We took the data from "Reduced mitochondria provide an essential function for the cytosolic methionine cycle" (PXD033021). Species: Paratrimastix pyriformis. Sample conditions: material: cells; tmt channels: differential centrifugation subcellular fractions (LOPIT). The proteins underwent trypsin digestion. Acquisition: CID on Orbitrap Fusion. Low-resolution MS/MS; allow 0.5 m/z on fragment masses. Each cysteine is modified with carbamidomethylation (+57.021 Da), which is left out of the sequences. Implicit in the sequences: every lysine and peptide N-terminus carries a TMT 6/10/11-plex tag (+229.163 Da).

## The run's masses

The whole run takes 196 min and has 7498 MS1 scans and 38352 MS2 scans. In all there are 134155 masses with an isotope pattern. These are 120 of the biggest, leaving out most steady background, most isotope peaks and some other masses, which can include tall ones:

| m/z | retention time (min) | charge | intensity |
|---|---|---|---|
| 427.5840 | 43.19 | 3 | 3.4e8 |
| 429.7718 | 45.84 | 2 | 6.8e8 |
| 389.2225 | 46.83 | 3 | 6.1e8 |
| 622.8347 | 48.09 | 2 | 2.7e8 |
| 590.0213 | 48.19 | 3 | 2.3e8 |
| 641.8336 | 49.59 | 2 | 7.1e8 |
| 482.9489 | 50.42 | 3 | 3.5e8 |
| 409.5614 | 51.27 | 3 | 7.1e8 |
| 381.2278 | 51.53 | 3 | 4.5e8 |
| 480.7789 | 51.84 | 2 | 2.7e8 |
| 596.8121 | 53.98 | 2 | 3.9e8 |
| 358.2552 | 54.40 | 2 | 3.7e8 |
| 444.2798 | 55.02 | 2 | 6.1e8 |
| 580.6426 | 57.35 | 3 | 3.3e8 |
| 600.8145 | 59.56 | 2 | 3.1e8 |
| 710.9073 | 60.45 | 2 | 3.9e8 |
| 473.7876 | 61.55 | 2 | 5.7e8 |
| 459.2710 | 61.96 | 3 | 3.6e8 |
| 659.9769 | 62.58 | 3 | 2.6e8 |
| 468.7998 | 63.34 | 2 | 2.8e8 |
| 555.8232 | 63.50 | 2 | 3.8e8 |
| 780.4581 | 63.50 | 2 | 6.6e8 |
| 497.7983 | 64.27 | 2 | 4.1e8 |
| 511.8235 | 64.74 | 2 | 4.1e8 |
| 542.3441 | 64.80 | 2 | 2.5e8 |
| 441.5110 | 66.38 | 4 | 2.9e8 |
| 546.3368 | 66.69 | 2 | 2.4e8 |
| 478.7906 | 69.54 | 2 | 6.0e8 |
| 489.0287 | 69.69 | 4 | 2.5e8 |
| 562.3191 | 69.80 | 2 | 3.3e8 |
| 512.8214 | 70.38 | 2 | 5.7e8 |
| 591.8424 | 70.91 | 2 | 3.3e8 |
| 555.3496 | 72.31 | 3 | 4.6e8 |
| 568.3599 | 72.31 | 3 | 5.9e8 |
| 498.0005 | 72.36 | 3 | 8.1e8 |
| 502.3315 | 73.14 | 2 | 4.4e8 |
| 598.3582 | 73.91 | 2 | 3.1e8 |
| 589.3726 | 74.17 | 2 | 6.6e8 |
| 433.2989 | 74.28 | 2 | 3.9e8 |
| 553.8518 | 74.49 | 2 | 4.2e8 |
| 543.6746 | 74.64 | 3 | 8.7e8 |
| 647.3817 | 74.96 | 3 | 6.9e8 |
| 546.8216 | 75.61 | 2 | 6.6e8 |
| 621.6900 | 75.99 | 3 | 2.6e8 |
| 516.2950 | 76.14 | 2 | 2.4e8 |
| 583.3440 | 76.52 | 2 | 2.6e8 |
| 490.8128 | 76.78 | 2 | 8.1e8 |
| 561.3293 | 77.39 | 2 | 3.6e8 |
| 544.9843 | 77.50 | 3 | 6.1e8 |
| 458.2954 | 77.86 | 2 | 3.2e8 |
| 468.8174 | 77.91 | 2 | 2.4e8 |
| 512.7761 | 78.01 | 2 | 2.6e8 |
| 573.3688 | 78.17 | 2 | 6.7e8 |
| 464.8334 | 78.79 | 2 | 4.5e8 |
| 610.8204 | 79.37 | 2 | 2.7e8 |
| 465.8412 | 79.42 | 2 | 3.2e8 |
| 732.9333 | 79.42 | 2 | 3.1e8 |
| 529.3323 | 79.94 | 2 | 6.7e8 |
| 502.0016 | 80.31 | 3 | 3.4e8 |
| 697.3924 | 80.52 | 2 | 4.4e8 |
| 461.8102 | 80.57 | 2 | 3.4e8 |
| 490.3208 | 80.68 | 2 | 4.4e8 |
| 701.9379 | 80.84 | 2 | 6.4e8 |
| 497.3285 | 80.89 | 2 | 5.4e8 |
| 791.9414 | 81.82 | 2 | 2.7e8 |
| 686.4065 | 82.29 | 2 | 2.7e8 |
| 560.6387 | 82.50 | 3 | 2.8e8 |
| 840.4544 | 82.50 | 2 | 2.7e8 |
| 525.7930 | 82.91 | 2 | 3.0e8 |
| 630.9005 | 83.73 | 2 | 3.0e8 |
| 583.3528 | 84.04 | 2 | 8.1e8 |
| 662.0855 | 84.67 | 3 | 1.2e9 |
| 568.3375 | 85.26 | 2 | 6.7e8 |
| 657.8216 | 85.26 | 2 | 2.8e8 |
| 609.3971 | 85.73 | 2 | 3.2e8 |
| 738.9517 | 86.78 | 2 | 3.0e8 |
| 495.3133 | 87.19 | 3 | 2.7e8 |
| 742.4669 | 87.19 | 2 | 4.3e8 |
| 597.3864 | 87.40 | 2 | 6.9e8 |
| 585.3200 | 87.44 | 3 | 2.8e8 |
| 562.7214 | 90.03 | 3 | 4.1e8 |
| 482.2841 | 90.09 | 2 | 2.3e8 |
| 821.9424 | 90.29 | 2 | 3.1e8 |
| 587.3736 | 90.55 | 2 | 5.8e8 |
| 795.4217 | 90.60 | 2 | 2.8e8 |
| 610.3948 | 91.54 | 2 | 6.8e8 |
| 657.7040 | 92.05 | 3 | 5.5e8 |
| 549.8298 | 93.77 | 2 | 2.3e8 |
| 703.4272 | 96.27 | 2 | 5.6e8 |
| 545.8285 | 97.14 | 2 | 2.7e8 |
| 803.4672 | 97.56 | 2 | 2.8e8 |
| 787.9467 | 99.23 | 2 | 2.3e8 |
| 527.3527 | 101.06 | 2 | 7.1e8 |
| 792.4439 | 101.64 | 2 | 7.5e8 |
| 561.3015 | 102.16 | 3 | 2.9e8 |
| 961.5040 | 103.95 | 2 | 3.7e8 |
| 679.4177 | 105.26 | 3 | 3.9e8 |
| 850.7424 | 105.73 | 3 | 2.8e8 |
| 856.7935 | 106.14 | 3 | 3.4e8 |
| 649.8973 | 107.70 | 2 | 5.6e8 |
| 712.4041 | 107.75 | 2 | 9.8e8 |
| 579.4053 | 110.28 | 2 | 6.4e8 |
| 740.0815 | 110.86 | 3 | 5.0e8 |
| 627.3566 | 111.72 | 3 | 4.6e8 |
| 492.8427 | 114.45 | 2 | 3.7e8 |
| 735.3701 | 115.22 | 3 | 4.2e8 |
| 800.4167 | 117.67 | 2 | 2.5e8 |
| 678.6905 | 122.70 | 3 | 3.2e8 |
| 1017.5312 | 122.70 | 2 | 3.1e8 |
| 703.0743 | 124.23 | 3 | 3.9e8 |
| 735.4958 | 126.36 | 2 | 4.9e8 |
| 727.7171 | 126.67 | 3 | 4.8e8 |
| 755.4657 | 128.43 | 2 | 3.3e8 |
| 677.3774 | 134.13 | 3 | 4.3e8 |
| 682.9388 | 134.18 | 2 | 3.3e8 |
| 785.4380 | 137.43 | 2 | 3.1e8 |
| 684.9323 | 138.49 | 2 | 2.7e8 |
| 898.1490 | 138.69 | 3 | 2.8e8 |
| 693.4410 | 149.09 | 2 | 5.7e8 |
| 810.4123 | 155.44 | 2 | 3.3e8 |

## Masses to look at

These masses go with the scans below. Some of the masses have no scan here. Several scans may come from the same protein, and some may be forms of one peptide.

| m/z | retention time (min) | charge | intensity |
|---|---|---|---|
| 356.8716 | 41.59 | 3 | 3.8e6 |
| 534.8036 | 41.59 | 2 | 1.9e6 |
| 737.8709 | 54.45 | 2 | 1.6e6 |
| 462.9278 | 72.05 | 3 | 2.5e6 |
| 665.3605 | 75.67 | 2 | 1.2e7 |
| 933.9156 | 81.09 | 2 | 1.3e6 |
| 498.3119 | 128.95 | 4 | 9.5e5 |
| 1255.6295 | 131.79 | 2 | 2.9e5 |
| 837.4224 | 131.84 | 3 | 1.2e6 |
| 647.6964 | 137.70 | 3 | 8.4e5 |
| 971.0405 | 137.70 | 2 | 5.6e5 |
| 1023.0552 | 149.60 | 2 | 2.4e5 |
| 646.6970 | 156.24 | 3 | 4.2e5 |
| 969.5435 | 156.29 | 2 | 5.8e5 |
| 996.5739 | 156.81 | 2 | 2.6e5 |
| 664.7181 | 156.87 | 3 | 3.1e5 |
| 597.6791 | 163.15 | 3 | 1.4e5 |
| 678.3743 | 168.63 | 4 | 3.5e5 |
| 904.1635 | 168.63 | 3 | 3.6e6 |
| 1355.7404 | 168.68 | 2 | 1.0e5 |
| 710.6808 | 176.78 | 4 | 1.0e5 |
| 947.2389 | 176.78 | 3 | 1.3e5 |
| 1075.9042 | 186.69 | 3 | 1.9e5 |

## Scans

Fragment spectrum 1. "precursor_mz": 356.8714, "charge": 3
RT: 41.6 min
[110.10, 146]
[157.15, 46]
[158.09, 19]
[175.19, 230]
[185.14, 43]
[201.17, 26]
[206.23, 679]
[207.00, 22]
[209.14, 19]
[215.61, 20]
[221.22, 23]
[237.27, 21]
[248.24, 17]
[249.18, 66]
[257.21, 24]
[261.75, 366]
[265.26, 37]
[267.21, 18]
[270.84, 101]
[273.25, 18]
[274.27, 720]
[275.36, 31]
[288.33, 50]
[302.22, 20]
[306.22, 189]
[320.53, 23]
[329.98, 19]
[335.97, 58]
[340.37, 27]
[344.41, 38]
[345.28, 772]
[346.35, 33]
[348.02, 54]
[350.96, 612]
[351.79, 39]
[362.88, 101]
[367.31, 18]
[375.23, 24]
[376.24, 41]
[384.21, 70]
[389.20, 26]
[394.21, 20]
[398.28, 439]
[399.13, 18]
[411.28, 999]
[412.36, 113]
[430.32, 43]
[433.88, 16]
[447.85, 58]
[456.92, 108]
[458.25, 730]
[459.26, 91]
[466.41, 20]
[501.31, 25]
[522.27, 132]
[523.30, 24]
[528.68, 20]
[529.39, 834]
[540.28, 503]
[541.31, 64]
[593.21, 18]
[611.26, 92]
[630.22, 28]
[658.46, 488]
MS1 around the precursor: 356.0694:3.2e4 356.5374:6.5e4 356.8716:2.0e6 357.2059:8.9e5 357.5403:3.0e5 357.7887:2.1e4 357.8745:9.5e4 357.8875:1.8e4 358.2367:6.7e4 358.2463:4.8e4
Best hit: DLAEHVR [0.99]
Peaks accounted for: H immonium = 110.10, y1-H2O+ = 157.15, y1+ = 175.19, y3++ = 206.23, y2-NH3+ = 257.21, y4++ = 270.84, y2+ = 274.27, y5++ = 306.22, b1+ = 345.28, precursor-H2O+++ = 350.96, y6++ = 362.88, b5++ = 398.28, y3+ = 411.28, y3+ M+1 = 412.36, a2+ = 430.32, b6++ = 447.85, b2+ = 458.25, b2+ M+1 = 459.26, b3+ = 529.39, y4+ = 540.28, y4+ M+1 = 541.31, y5+ = 611.26, b4+ = 658.46

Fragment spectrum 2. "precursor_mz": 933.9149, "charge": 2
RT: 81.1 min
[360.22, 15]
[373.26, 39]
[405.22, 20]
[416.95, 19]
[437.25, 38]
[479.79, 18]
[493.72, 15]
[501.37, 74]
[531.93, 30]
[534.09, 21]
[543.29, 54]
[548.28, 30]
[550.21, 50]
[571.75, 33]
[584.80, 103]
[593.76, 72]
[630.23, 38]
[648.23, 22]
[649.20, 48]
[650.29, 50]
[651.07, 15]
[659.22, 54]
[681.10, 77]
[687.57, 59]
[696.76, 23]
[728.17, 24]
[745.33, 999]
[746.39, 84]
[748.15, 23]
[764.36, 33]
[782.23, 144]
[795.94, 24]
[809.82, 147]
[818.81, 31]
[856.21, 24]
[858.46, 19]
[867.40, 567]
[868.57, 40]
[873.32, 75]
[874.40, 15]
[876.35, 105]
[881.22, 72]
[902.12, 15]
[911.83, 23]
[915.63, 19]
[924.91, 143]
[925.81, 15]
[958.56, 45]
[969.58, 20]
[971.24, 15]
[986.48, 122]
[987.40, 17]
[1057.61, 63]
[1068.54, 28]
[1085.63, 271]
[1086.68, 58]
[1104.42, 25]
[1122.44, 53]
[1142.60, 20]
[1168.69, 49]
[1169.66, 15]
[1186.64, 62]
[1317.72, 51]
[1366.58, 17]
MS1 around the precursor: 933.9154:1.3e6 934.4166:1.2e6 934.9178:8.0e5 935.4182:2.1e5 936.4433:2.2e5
Best hit: RDEDQIVTMGDEDD [0.99]
Peaks accounted for: b2+ = 501.37, y5+ = 550.21, b8-H2O++ = 584.80, b3+ = 630.23, y6+ = 681.10, b4-NH3+ = 728.17, b4+ = 745.33, b4+ M+1 = 746.39, y7-H2O+ = 764.36, y7+ = 782.23, b12++ = 809.82, b13++ = 867.40, b5+ = 873.32, b5+ M+1 = 874.40, y8+ = 881.22, precursor-H2O++ = 924.91, a6+ = 958.56, b6+ = 986.48, b6+ M+1 = 987.40, a7+ = 1057.61, b7-NH3+ = 1068.54, b7+ = 1085.63, b7+ M+1 = 1086.68, y10-H2O+ = 1104.42, y10+ = 1122.44, b8-H2O+ = 1168.69, b8+ = 1186.64, b9+ = 1317.72

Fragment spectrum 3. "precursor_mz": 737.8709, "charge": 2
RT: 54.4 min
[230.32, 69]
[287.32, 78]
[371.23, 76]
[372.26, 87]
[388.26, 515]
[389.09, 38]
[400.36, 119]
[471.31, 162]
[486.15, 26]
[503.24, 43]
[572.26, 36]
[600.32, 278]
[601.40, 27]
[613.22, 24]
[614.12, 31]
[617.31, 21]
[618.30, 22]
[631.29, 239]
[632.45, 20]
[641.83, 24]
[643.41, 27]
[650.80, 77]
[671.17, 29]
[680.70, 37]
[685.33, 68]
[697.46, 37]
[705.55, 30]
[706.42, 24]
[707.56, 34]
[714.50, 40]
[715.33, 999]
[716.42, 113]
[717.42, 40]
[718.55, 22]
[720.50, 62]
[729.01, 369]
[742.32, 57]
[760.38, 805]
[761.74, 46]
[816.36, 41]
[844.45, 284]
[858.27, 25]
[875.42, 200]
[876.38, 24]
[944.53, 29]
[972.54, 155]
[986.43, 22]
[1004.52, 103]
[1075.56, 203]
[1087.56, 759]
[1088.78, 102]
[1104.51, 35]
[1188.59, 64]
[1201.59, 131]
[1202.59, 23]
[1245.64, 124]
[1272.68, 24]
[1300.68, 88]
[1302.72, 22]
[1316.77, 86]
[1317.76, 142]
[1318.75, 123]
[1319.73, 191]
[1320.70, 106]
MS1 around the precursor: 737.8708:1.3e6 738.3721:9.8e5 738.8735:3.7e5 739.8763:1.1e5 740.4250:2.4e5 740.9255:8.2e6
Best hit: GLAEDEQDNVR [0.99]
Peaks accounted for: b1+ = 287.32, y3-NH3+ = 371.23, a2+ = 372.26, y3+ = 388.26, y3+ M+1 = 389.09, b2+ = 400.36, b3+ = 471.31, y4+ = 503.24, b4+ = 600.32, b4+ M+1 = 601.40, y5+ = 631.29, y5+ M+1 = 632.45, b5-H2O+ = 697.46, b5+ = 715.33, b5+ M+1 = 716.42, precursor-H2O++ = 729.01, y6-H2O+ = 742.32, y6+ = 760.38, b6+ = 844.45, y7+ = 875.42, y7+ M+1 = 876.38, a7+ = 944.53, b7+ = 972.54, y8-H2O+ = 986.43, y8+ = 1004.52, y9+ = 1075.56, b8+ = 1087.56, y10+ = 1188.59, b9+ = 1201.59, b9+ M+1 = 1202.59, a10+ = 1272.68, b10+ = 1300.68

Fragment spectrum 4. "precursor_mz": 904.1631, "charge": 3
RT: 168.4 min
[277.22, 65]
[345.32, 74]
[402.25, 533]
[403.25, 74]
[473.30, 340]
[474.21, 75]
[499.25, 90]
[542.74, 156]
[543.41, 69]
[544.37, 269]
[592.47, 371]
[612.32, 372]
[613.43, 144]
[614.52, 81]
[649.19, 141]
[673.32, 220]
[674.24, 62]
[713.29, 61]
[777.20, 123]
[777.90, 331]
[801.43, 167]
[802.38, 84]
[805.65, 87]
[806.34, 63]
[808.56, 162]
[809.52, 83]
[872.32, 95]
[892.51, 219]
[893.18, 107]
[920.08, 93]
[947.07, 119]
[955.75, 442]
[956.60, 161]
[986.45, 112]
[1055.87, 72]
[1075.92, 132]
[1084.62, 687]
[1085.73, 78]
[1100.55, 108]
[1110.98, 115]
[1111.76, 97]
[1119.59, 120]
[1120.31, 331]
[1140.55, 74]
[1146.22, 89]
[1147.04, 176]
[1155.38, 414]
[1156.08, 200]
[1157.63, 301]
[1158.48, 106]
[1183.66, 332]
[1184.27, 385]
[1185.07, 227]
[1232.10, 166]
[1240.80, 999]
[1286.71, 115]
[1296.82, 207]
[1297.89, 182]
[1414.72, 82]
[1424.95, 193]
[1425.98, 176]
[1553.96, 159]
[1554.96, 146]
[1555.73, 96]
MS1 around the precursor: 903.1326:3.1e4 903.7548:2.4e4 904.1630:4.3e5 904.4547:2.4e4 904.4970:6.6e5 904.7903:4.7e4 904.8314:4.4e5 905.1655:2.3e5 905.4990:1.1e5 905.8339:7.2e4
Best hit: GVLLPVFEVLQEGNNAQEAAGLGR [0.99]
Peaks accounted for: y3+ = 345.32, y4+ = 402.25, y4+ M+1 = 403.25, y5+ = 473.30, y5+ M+1 = 474.21, b3+ = 499.25, y6+ = 544.37, b9++ = 592.47, b4+ = 612.32, b4+ M+1 = 613.43, y7+ = 673.32, y7+ M+1 = 674.24, b12++ = 777.90, y8+ = 801.43, y8+ M+1 = 802.38, b13++ = 806.34, b6+ = 808.56, b6+ M+1 = 809.52, y9+ = 872.32, b15++ = 920.08, b16++ or b7+ = 955.75, y10+ = 986.45, y11+ = 1100.55, b19++ = 1119.59, y12-NH3+ = 1140.55, b20-H2O++ = 1146.22, b20++ = 1155.38, y12+ = 1157.63, y12+ M+1 = 1158.48, b21++ or b9+ = 1183.66, y13+ = 1286.71, b10+ = 1296.82, b10+ M+1 = 1297.89, y14+ = 1414.72, b11+ = 1424.95, b11+ M+1 = 1425.98, b12+ = 1553.96, b12+ M+1 = 1554.96

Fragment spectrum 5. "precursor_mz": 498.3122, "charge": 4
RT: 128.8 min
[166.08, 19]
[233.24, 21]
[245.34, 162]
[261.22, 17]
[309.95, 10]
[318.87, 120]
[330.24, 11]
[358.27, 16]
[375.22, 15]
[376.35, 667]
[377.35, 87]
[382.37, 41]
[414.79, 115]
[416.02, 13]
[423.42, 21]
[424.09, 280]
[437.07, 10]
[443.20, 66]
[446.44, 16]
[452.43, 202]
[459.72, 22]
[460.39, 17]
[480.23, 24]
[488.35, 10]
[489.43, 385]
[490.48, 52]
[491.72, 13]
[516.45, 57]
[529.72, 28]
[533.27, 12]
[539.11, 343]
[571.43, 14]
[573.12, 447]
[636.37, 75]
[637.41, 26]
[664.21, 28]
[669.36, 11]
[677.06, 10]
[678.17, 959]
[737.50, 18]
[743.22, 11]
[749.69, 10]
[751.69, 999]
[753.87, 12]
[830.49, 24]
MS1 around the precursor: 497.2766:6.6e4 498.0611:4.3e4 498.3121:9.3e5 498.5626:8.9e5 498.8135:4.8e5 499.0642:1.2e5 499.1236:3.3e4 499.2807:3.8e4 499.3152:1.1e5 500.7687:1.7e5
Best hit: AHTLEHLLPLFLK [0.99]
Peaks accounted for: y2++ = 245.34, y3++ = 318.87, y1+ = 376.35, y1+ M+1 = 377.35, b9+++ = 414.79, y5++ = 424.09, b10+++ = 452.43, b6++ = 459.72, y6++ = 480.23, y2+ = 489.43, y2+ M+1 = 490.48, b7++ = 516.45, b12+++ or b3+ = 539.11, b8++ = 573.12, y3+ = 636.37, y3+ M+1 = 637.41, b10++ = 678.17, b11++ = 751.69

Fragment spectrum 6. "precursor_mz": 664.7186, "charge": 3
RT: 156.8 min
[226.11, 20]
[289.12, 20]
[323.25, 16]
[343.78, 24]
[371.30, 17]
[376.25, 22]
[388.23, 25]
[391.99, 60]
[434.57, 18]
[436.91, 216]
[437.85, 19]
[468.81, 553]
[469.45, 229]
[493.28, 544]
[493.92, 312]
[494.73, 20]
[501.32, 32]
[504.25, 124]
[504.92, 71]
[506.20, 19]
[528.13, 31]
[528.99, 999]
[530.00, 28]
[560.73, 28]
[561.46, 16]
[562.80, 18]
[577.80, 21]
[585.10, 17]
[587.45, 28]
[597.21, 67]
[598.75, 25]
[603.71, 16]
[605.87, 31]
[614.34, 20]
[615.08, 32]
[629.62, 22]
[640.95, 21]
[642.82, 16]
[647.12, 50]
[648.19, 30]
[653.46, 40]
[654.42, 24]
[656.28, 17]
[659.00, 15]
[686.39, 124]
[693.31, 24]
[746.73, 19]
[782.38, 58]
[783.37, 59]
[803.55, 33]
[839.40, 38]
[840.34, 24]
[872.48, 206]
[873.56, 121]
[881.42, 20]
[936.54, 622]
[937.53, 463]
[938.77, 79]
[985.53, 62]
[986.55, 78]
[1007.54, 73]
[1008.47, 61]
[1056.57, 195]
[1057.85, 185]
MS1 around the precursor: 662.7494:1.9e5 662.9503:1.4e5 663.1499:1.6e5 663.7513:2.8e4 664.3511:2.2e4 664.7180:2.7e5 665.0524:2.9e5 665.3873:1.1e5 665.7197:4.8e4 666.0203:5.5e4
Best hit: NGWVWIAPGPALLVGGR [0.99]
Peaks accounted for: y3+ = 289.12, y4+ = 388.23, b5++ = 436.91, y10++ = 468.81, b6++ = 493.28, y5+ = 501.32, y11++ = 504.25, b7++ = 528.99, y12++ = 560.73, b9++ = 605.87, y6+ = 614.34, b4+ = 686.39, y8+ = 782.38, y9+ = 839.40, y9+ M+1 = 840.34, b5+ = 872.48, b5+ M+1 = 873.56, y10+ = 936.54, y10+ M+1 = 937.53, b6+ = 985.53, y11+ = 1007.54, b7+ = 1056.57

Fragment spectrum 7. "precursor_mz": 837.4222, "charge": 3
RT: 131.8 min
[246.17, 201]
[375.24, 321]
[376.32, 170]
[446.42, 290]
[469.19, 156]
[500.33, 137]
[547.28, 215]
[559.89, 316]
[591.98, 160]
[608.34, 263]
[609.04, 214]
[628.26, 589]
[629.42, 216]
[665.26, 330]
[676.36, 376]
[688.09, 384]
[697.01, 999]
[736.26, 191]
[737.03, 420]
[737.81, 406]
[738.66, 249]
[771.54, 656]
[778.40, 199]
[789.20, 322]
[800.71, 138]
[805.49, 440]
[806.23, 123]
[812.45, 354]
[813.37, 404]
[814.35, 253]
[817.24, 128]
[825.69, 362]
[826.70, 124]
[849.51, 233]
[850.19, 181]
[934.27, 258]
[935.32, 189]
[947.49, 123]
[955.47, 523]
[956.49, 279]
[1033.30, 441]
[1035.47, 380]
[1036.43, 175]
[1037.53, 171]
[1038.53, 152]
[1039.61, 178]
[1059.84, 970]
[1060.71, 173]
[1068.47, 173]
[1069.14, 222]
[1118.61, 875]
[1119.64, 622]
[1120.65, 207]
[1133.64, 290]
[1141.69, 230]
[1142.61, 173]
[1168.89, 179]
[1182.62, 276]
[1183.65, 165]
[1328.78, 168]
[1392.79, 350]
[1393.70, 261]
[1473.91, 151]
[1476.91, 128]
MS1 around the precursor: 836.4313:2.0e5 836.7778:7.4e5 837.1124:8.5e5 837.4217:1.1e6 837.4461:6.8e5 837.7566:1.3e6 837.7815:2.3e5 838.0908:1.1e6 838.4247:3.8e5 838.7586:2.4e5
Best hit: GIEVPTEYPIFTEEETAEAR [0.99]
Peaks accounted for: y2+ = 246.17, y3+ = 375.24, y4+ = 446.42, y5+ = 547.28, y10++ = 591.98, b4+ = 628.26, b4+ M+1 = 629.42, b10++ = 665.26, y6+ = 676.36, y12++ = 697.01, y13++ = 778.40, b12++ = 789.20, y7+ = 805.49, y8+ = 934.27, y8+ M+1 = 935.32, b7+ = 955.47, b7+ M+1 = 956.49, b16++ = 1033.30, y9+ = 1035.47, y9+ M+1 = 1036.43, b17-H2O++ = 1059.84, b17++ = 1068.47, b8+ = 1118.61, b8+ M+1 = 1119.64, b19++ = 1168.89, y10+ = 1182.62, y10+ M+1 = 1183.65, b10+ = 1328.78, y12+ = 1392.79, y12+ M+1 = 1393.70

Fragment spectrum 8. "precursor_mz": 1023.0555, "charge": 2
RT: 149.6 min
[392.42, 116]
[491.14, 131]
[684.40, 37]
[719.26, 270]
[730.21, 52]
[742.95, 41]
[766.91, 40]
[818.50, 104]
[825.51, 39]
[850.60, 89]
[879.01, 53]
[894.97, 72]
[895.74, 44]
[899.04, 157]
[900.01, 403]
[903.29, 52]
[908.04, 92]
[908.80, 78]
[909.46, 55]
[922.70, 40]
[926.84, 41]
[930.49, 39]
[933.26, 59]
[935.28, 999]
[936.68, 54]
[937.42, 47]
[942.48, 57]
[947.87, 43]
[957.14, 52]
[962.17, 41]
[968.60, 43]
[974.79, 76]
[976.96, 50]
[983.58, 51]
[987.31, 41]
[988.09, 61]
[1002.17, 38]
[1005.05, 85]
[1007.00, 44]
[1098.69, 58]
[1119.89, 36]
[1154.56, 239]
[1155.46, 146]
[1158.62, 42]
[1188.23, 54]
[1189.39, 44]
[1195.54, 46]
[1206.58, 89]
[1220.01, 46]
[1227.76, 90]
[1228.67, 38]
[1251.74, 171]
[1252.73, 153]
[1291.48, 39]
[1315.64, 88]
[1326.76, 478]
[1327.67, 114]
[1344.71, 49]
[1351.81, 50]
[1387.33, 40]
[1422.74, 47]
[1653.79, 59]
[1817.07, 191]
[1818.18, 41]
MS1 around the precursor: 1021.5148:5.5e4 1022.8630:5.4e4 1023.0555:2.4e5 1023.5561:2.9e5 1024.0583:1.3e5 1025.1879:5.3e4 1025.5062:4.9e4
Best hit: TQGLTPTGIEVPTEYPI [0.75]
Peaks accounted for: y3+ = 392.42, y6+ = 719.26, y7+ = 818.50, b8-NH3+ = 968.60, b9+ = 1098.69, b10+ = 1227.76, b10+ M+1 = 1228.67, y12+ = 1315.64, b11+ = 1326.76, b11+ M+1 = 1327.67, b14+ = 1653.79, b15+ = 1817.07, b15+ M+1 = 1818.18

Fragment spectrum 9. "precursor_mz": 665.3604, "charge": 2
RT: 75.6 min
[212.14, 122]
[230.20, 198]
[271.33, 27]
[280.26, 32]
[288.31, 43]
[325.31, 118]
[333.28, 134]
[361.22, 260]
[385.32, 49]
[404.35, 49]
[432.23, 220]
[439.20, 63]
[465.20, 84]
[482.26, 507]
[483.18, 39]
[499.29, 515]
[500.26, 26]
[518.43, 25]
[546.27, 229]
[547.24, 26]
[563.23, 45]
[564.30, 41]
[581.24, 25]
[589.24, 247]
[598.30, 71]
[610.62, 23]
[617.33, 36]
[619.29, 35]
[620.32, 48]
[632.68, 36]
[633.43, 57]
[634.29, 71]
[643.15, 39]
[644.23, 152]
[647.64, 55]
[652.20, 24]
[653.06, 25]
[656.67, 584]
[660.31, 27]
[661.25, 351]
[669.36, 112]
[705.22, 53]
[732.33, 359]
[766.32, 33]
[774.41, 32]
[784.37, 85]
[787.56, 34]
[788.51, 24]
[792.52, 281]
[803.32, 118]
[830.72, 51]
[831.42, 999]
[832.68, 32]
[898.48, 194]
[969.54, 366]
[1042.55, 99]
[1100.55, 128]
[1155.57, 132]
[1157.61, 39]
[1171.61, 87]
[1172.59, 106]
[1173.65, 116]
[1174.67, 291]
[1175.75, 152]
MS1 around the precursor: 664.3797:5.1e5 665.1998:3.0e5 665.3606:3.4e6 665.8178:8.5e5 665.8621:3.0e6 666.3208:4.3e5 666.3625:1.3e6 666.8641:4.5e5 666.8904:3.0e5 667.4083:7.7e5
Best hit: MANDAVPNIR [0.99]
Peaks accounted for: y2+ = 288.31, a1+ = 333.28, b1+ = 361.22, a2+ = 404.35, b2+ = 432.23, y4-NH3+ = 482.26, y4-NH3+ M+1 = 483.18, y4+ = 499.29, y4+ M+1 = 500.26, b3+ = 546.27, b3+ M+1 = 547.24, y5-NH3+ = 581.24, y5+ = 598.30, a4+ = 633.43, b4-NH3+ = 644.23, precursor-H2O++ = 656.67, b4+ = 661.25, y6+ = 669.36, b5+ = 732.33, y7-H2O+ = 766.32, y7+ = 784.37, b6+ = 831.42, y8+ = 898.48, y9+ = 969.54, b8+ = 1042.55, b9+ = 1155.57

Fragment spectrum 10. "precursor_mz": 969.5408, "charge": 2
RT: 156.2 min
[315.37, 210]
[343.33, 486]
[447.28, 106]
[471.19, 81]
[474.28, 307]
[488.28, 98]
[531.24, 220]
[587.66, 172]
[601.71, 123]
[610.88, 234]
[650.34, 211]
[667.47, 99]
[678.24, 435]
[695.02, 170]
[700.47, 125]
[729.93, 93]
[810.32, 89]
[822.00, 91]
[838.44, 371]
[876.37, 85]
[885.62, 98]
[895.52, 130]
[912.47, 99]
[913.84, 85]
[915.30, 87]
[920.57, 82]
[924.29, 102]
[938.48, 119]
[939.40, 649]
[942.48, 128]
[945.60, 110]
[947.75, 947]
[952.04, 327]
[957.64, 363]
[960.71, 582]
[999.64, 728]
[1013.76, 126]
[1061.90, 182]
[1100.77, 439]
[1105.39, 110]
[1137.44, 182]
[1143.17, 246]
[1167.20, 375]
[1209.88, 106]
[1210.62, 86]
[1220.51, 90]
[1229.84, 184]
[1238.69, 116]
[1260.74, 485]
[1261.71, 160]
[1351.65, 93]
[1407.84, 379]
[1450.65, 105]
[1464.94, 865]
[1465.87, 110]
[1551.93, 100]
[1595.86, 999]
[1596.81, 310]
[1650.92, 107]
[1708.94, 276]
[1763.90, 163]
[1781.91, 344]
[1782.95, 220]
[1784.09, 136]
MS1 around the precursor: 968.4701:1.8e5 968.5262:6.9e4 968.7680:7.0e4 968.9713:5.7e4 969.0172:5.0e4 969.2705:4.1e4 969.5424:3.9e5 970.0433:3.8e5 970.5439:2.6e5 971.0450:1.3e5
Best hit: IMGFCTPTTLVSLIR [0.99]
Peaks accounted for: a1+ = 315.37, b1+ = 343.33, b2+ = 474.28, y4+ = 488.28, b3+ = 531.24, a4+ = 650.34, b4+ = 678.24, y6+ = 700.47, b5+ = 838.44, y8-NH3+ = 885.62, b6+ = 939.40, precursor-H2O++ = 960.71, y9+ = 999.64, y10+ = 1100.77, b8+ = 1137.44, a9+ = 1210.62, b9+ = 1238.69, y11+ = 1260.74, y11+ M+1 = 1261.71, b10+ = 1351.65, y12+ = 1407.84, b11+ = 1450.65, y13+ = 1464.94, y13+ M+1 = 1465.87, y14+ = 1595.86, y14+ M+1 = 1596.81, b13+ = 1650.92, b14+ = 1763.90

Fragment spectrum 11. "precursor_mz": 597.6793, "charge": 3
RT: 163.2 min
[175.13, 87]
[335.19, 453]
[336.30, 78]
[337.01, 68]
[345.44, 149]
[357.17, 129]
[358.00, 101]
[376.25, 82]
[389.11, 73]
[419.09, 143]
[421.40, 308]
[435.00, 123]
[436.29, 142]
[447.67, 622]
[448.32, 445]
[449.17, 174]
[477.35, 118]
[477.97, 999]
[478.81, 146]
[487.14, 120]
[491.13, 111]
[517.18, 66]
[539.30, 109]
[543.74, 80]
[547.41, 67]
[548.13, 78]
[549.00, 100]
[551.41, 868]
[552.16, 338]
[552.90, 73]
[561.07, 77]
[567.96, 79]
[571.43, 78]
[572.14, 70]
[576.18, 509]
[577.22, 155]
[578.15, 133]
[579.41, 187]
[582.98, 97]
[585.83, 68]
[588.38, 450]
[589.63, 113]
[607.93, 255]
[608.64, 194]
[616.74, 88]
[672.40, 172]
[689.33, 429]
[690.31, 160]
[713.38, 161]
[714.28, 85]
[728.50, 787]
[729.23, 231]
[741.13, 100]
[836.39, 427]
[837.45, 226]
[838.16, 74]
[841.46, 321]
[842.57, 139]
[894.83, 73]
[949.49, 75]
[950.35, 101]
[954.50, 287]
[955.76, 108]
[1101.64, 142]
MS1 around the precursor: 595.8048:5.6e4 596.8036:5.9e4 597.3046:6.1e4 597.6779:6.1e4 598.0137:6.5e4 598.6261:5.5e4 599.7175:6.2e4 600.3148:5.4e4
Best hit: QELLQLFIQLCR at M+1 [0.99]
Peaks accounted for: y1+ = 175.13, y2+ = 335.19, y5++ = 345.44, y6++ = 419.09, b5++ = 421.40, y3+ = 448.32, y3+ M+1 = 449.17, b6++ = 477.97, b2+ = 487.14, y8++ = 539.30, b7++ = 551.41, y4+ = 576.18, y4+ M+1 = 577.22, b8++ = 607.93, y5+ = 689.33, y5+ M+1 = 690.31, b4+ = 713.38, b4+ M+1 = 714.28, b10++ = 728.50, y6+ = 836.39, y6+ M+1 = 837.45, b5+ = 841.46, b5+ M+1 = 842.57, y7+ = 949.49, b6+ = 954.50, b7+ = 1101.64

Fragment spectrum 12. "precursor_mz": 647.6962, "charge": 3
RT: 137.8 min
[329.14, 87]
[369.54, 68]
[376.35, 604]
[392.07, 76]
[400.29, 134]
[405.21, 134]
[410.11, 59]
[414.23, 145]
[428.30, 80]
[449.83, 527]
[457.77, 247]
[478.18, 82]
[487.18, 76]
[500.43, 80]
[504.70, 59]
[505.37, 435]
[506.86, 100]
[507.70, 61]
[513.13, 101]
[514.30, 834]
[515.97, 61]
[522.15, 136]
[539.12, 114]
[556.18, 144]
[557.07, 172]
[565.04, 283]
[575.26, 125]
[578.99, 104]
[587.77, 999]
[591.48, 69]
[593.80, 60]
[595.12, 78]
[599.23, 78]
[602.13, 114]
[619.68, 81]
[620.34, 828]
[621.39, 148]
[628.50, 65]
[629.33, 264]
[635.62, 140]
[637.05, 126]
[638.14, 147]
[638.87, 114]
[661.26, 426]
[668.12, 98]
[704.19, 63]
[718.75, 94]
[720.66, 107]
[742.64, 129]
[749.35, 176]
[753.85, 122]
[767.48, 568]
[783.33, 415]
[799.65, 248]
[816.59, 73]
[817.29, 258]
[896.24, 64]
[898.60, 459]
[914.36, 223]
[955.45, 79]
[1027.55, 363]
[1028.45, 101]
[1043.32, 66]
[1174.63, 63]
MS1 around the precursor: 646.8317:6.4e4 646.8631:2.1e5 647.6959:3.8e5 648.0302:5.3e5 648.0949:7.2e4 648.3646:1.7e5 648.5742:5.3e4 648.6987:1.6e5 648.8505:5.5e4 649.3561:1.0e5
Best hit: LASQLGVEFFDEK [0.99]
Peaks accounted for: y1+ = 376.35, b6++ = 400.29, b2+ = 414.23, b7++ = 449.83, y5++ = 457.77, y2+ = 505.37, b8++ = 514.30, y6++ = 522.15, b9-H2O++ = 578.99, b9++ = 587.77, y8-H2O++ = 591.48, y3+ = 620.34, y3+ M+1 = 621.39, b4+ = 629.33, b10++ = 661.26, b5+ = 742.64, y4-H2O+ = 749.35, y4+ = 767.48, b12++ = 783.33, b6+ = 799.65, b7+ = 898.60, y5+ = 914.36, b8+ = 1027.55, b8+ M+1 = 1028.45, b9+ = 1174.63

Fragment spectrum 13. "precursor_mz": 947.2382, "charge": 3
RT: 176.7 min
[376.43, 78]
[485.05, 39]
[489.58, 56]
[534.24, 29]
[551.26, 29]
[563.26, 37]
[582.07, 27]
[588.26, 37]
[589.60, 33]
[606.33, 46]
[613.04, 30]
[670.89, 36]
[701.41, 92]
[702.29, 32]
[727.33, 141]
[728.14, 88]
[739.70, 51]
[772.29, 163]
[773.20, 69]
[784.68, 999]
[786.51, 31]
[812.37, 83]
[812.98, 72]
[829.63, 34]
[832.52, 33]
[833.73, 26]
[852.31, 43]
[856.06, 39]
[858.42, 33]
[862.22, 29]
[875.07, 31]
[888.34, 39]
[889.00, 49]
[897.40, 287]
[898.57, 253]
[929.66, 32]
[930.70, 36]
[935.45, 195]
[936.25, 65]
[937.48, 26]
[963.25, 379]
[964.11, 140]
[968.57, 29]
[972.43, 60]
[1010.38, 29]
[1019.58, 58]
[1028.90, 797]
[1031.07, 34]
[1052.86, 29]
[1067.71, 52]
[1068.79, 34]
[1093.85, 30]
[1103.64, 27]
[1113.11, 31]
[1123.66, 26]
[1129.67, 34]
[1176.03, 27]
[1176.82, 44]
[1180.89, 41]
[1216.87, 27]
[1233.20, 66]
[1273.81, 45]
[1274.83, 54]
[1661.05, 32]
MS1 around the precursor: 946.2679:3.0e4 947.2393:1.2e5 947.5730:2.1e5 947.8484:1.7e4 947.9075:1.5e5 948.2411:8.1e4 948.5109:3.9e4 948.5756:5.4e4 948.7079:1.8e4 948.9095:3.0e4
Best hit: AVSTLAPVVGSEIIGSTMLPVVLK [0.99]
Peaks accounted for: y1+ = 376.43, y2+ = 489.58, b5+ = 701.41, b5+ M+1 = 702.29, b13++ = 727.33, b6+ = 772.29, b6+ M+1 = 773.20, y5+ = 784.68, b15++ = 812.37, b16++ = 856.06, b17-H2O++ or y6+ = 897.40, b18-H2O++ = 963.25, b8+ = 968.57, b19++ or y7+ = 1028.90, b9+ = 1067.71, b9+ M+1 = 1068.79, y8+ = 1129.67, y9+ = 1216.87, y10+ = 1273.81

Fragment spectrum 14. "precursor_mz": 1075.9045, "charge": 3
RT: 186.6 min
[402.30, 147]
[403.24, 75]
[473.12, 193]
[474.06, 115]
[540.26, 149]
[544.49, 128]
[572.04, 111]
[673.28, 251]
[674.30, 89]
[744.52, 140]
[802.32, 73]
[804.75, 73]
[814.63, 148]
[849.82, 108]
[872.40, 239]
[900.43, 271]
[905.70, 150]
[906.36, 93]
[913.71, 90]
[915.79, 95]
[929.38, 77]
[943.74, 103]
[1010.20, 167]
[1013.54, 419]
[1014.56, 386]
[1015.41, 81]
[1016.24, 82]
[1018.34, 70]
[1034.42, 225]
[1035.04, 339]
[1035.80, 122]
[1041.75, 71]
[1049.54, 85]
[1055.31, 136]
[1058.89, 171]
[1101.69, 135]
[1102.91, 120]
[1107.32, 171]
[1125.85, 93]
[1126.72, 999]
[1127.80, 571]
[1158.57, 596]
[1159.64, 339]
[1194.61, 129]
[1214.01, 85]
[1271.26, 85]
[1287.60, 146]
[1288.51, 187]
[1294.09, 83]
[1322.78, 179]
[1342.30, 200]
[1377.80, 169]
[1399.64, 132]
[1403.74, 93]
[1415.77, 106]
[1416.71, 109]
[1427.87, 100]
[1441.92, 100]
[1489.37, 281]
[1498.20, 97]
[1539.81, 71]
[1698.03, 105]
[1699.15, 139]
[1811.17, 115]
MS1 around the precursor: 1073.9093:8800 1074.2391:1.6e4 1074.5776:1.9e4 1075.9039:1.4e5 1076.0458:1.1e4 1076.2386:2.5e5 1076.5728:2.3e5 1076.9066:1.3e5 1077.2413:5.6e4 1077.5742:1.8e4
Best hit: SENIAGVLLPVFEVLQEGNN[Deamidated]AQEAAGLGR [0.50] or SENIAGVLLPVFEVLQEGNNAQ[Deamidated]EAAGLGR [0.25] or SENIAGVLLPVFEVLQEGN[Deamidated]NAQEAAGLGR [0.20]
The fragments leave the site open.
Peaks accounted for, taking the likeliest candidate: y4+ = 402.30, y5+ = 473.12, y7+ = 673.28, y7+ M+1 = 674.30, b5+ = 744.52, y16++ = 814.63, b14++ = 849.82, y9+ = 872.40, b7+ = 900.43, b15++ = 906.36, b8+ = 1013.54, b17++ = 1035.04, y20-H2O++ = 1041.75, y21++ = 1107.32, b9+ = 1126.72, b9+ M+1 = 1127.80, y12+ = 1158.57, y12+ M+1 = 1159.64, y13+ = 1287.60, b11+ = 1322.78, b25-H2O++ = 1403.74, b27++ = 1498.20, b14+ = 1698.03

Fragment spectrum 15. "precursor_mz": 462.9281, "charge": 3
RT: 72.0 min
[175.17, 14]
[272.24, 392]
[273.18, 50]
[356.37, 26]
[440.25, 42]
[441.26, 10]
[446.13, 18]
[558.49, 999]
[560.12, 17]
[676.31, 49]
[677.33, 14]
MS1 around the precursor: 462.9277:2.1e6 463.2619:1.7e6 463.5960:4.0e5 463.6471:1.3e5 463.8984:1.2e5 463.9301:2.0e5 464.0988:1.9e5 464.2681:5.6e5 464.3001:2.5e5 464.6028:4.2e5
Best hit: not identified

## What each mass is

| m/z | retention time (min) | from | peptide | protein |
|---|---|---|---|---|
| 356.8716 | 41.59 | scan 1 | DLAEHVR | Exosome complex exonuclease RRP4 (A0ABQ8UGW2) |
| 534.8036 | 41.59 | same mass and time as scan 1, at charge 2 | DLAEHVR | Exosome complex exonuclease RRP4 (A0ABQ8UGW2) |
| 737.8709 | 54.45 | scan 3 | GLAEDEQDNVR | Serine/threonine-protein phosphatase 2A 65 kDa regulatory subunit A beta (A0ABQ8ULQ0) |
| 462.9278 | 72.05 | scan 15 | unassigned | - |
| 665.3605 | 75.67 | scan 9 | MANDAVPNIR | Serine/threonine-protein phosphatase 2A 65 kDa regulatory subunit A beta (A0ABQ8ULQ0) |
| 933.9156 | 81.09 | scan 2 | RDEDQIVTMGDEDD | Exosome complex exonuclease RRP4 (A0ABQ8UGW2) |
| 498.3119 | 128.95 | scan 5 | AHTLEHLLPLFLK | Serine/threonine-protein phosphatase 2A 65 kDa regulatory subunit A beta (A0ABQ8ULQ0) |
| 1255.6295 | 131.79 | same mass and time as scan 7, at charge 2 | GIEVPTEYPIFTEEETAEAR | Calponin-homology (CH) domain-containing protein (A0ABQ8UUW7) |
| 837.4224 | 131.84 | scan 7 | GIEVPTEYPIFTEEETAEAR | Calponin-homology (CH) domain-containing protein (A0ABQ8UUW7) |
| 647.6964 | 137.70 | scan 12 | LASQLGVEFFDEK | Serine/threonine-protein phosphatase 2A 65 kDa regulatory subunit A beta (A0ABQ8ULQ0) |
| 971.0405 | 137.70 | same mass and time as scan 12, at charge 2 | LASQLGVEFFDEK | Serine/threonine-protein phosphatase 2A 65 kDa regulatory subunit A beta (A0ABQ8ULQ0) |
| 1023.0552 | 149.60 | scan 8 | TQGLTPTGIEVPTEYPI (uncertain) | Calponin-homology (CH) domain-containing protein (A0ABQ8UUW7), if the peptide is right |
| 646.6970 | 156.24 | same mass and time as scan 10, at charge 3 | IMGFCTPTTLVSLIR | F-box domain-containing protein (A0ABQ8ULK2) |
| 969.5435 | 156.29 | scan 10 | IMGFCTPTTLVSLIR | F-box domain-containing protein (A0ABQ8ULK2) |
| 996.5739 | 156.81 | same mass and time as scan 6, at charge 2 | NGWVWIAPGPALLVGGR | Exosome complex exonuclease RRP4 (A0ABQ8UGW2) |
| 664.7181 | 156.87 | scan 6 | NGWVWIAPGPALLVGGR | Exosome complex exonuclease RRP4 (A0ABQ8UGW2) |
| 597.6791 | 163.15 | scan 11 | QELLQLFIQLCR at M+1 | Serine/threonine-protein phosphatase 2A 65 kDa regulatory subunit A beta (A0ABQ8ULQ0) |
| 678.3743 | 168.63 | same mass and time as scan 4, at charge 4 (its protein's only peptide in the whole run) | GVLLPVFEVLQEGNNAQEAAGLGR | V-type proton ATPase subunit D 1 (A0ABQ8UDL9) (rests on one peptide) |
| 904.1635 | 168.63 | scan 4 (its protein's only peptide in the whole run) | GVLLPVFEVLQEGNNAQEAAGLGR | V-type proton ATPase subunit D 1 (A0ABQ8UDL9) (rests on one peptide) |
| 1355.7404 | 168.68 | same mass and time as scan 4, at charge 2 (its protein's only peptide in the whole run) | GVLLPVFEVLQEGNNAQEAAGLGR | V-type proton ATPase subunit D 1 (A0ABQ8UDL9) (rests on one peptide) |
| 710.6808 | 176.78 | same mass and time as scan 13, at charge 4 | AVSTLAPVVGSEIIGSTMLPVVLK | Serine/threonine-protein phosphatase 2A 65 kDa regulatory subunit A beta (A0ABQ8ULQ0) |
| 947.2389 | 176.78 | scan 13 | AVSTLAPVVGSEIIGSTMLPVVLK | Serine/threonine-protein phosphatase 2A 65 kDa regulatory subunit A beta (A0ABQ8ULQ0) |
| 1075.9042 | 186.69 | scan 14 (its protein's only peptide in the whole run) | SENIAGVLLPVFEVLQEGNN[Deamidated]AQEAAGLGR (site uncertain) | V-type proton ATPase subunit D 1 (A0ABQ8UDL9) (rests on one peptide) |

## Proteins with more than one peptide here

- Scans 1, 2 and 6: 3 peptides of Exosome complex exonuclease RRP4 (PAPYR_5667, A0ABQ8UGW2). These scans cover residues 160-166, 179-195 and 282-295 of its 295 residues.
- Scans 3, 5, 9, 11, 12 and 13: 6 peptides of Serine/threonine-protein phosphatase 2A 65 kDa regulatory subunit A beta (PAPYR_3835, A0ABQ8ULQ0). These scans cover residues 171-182, 221-231, 365-377, 436-448 and 510-543 of its 594 residues.
- Scans 4 and 14: 2 peptides of V-type proton ATPase subunit D 1 (PAPYR_7189, A0ABQ8UDL9). These scans cover residues 86-114 of its 243 residues.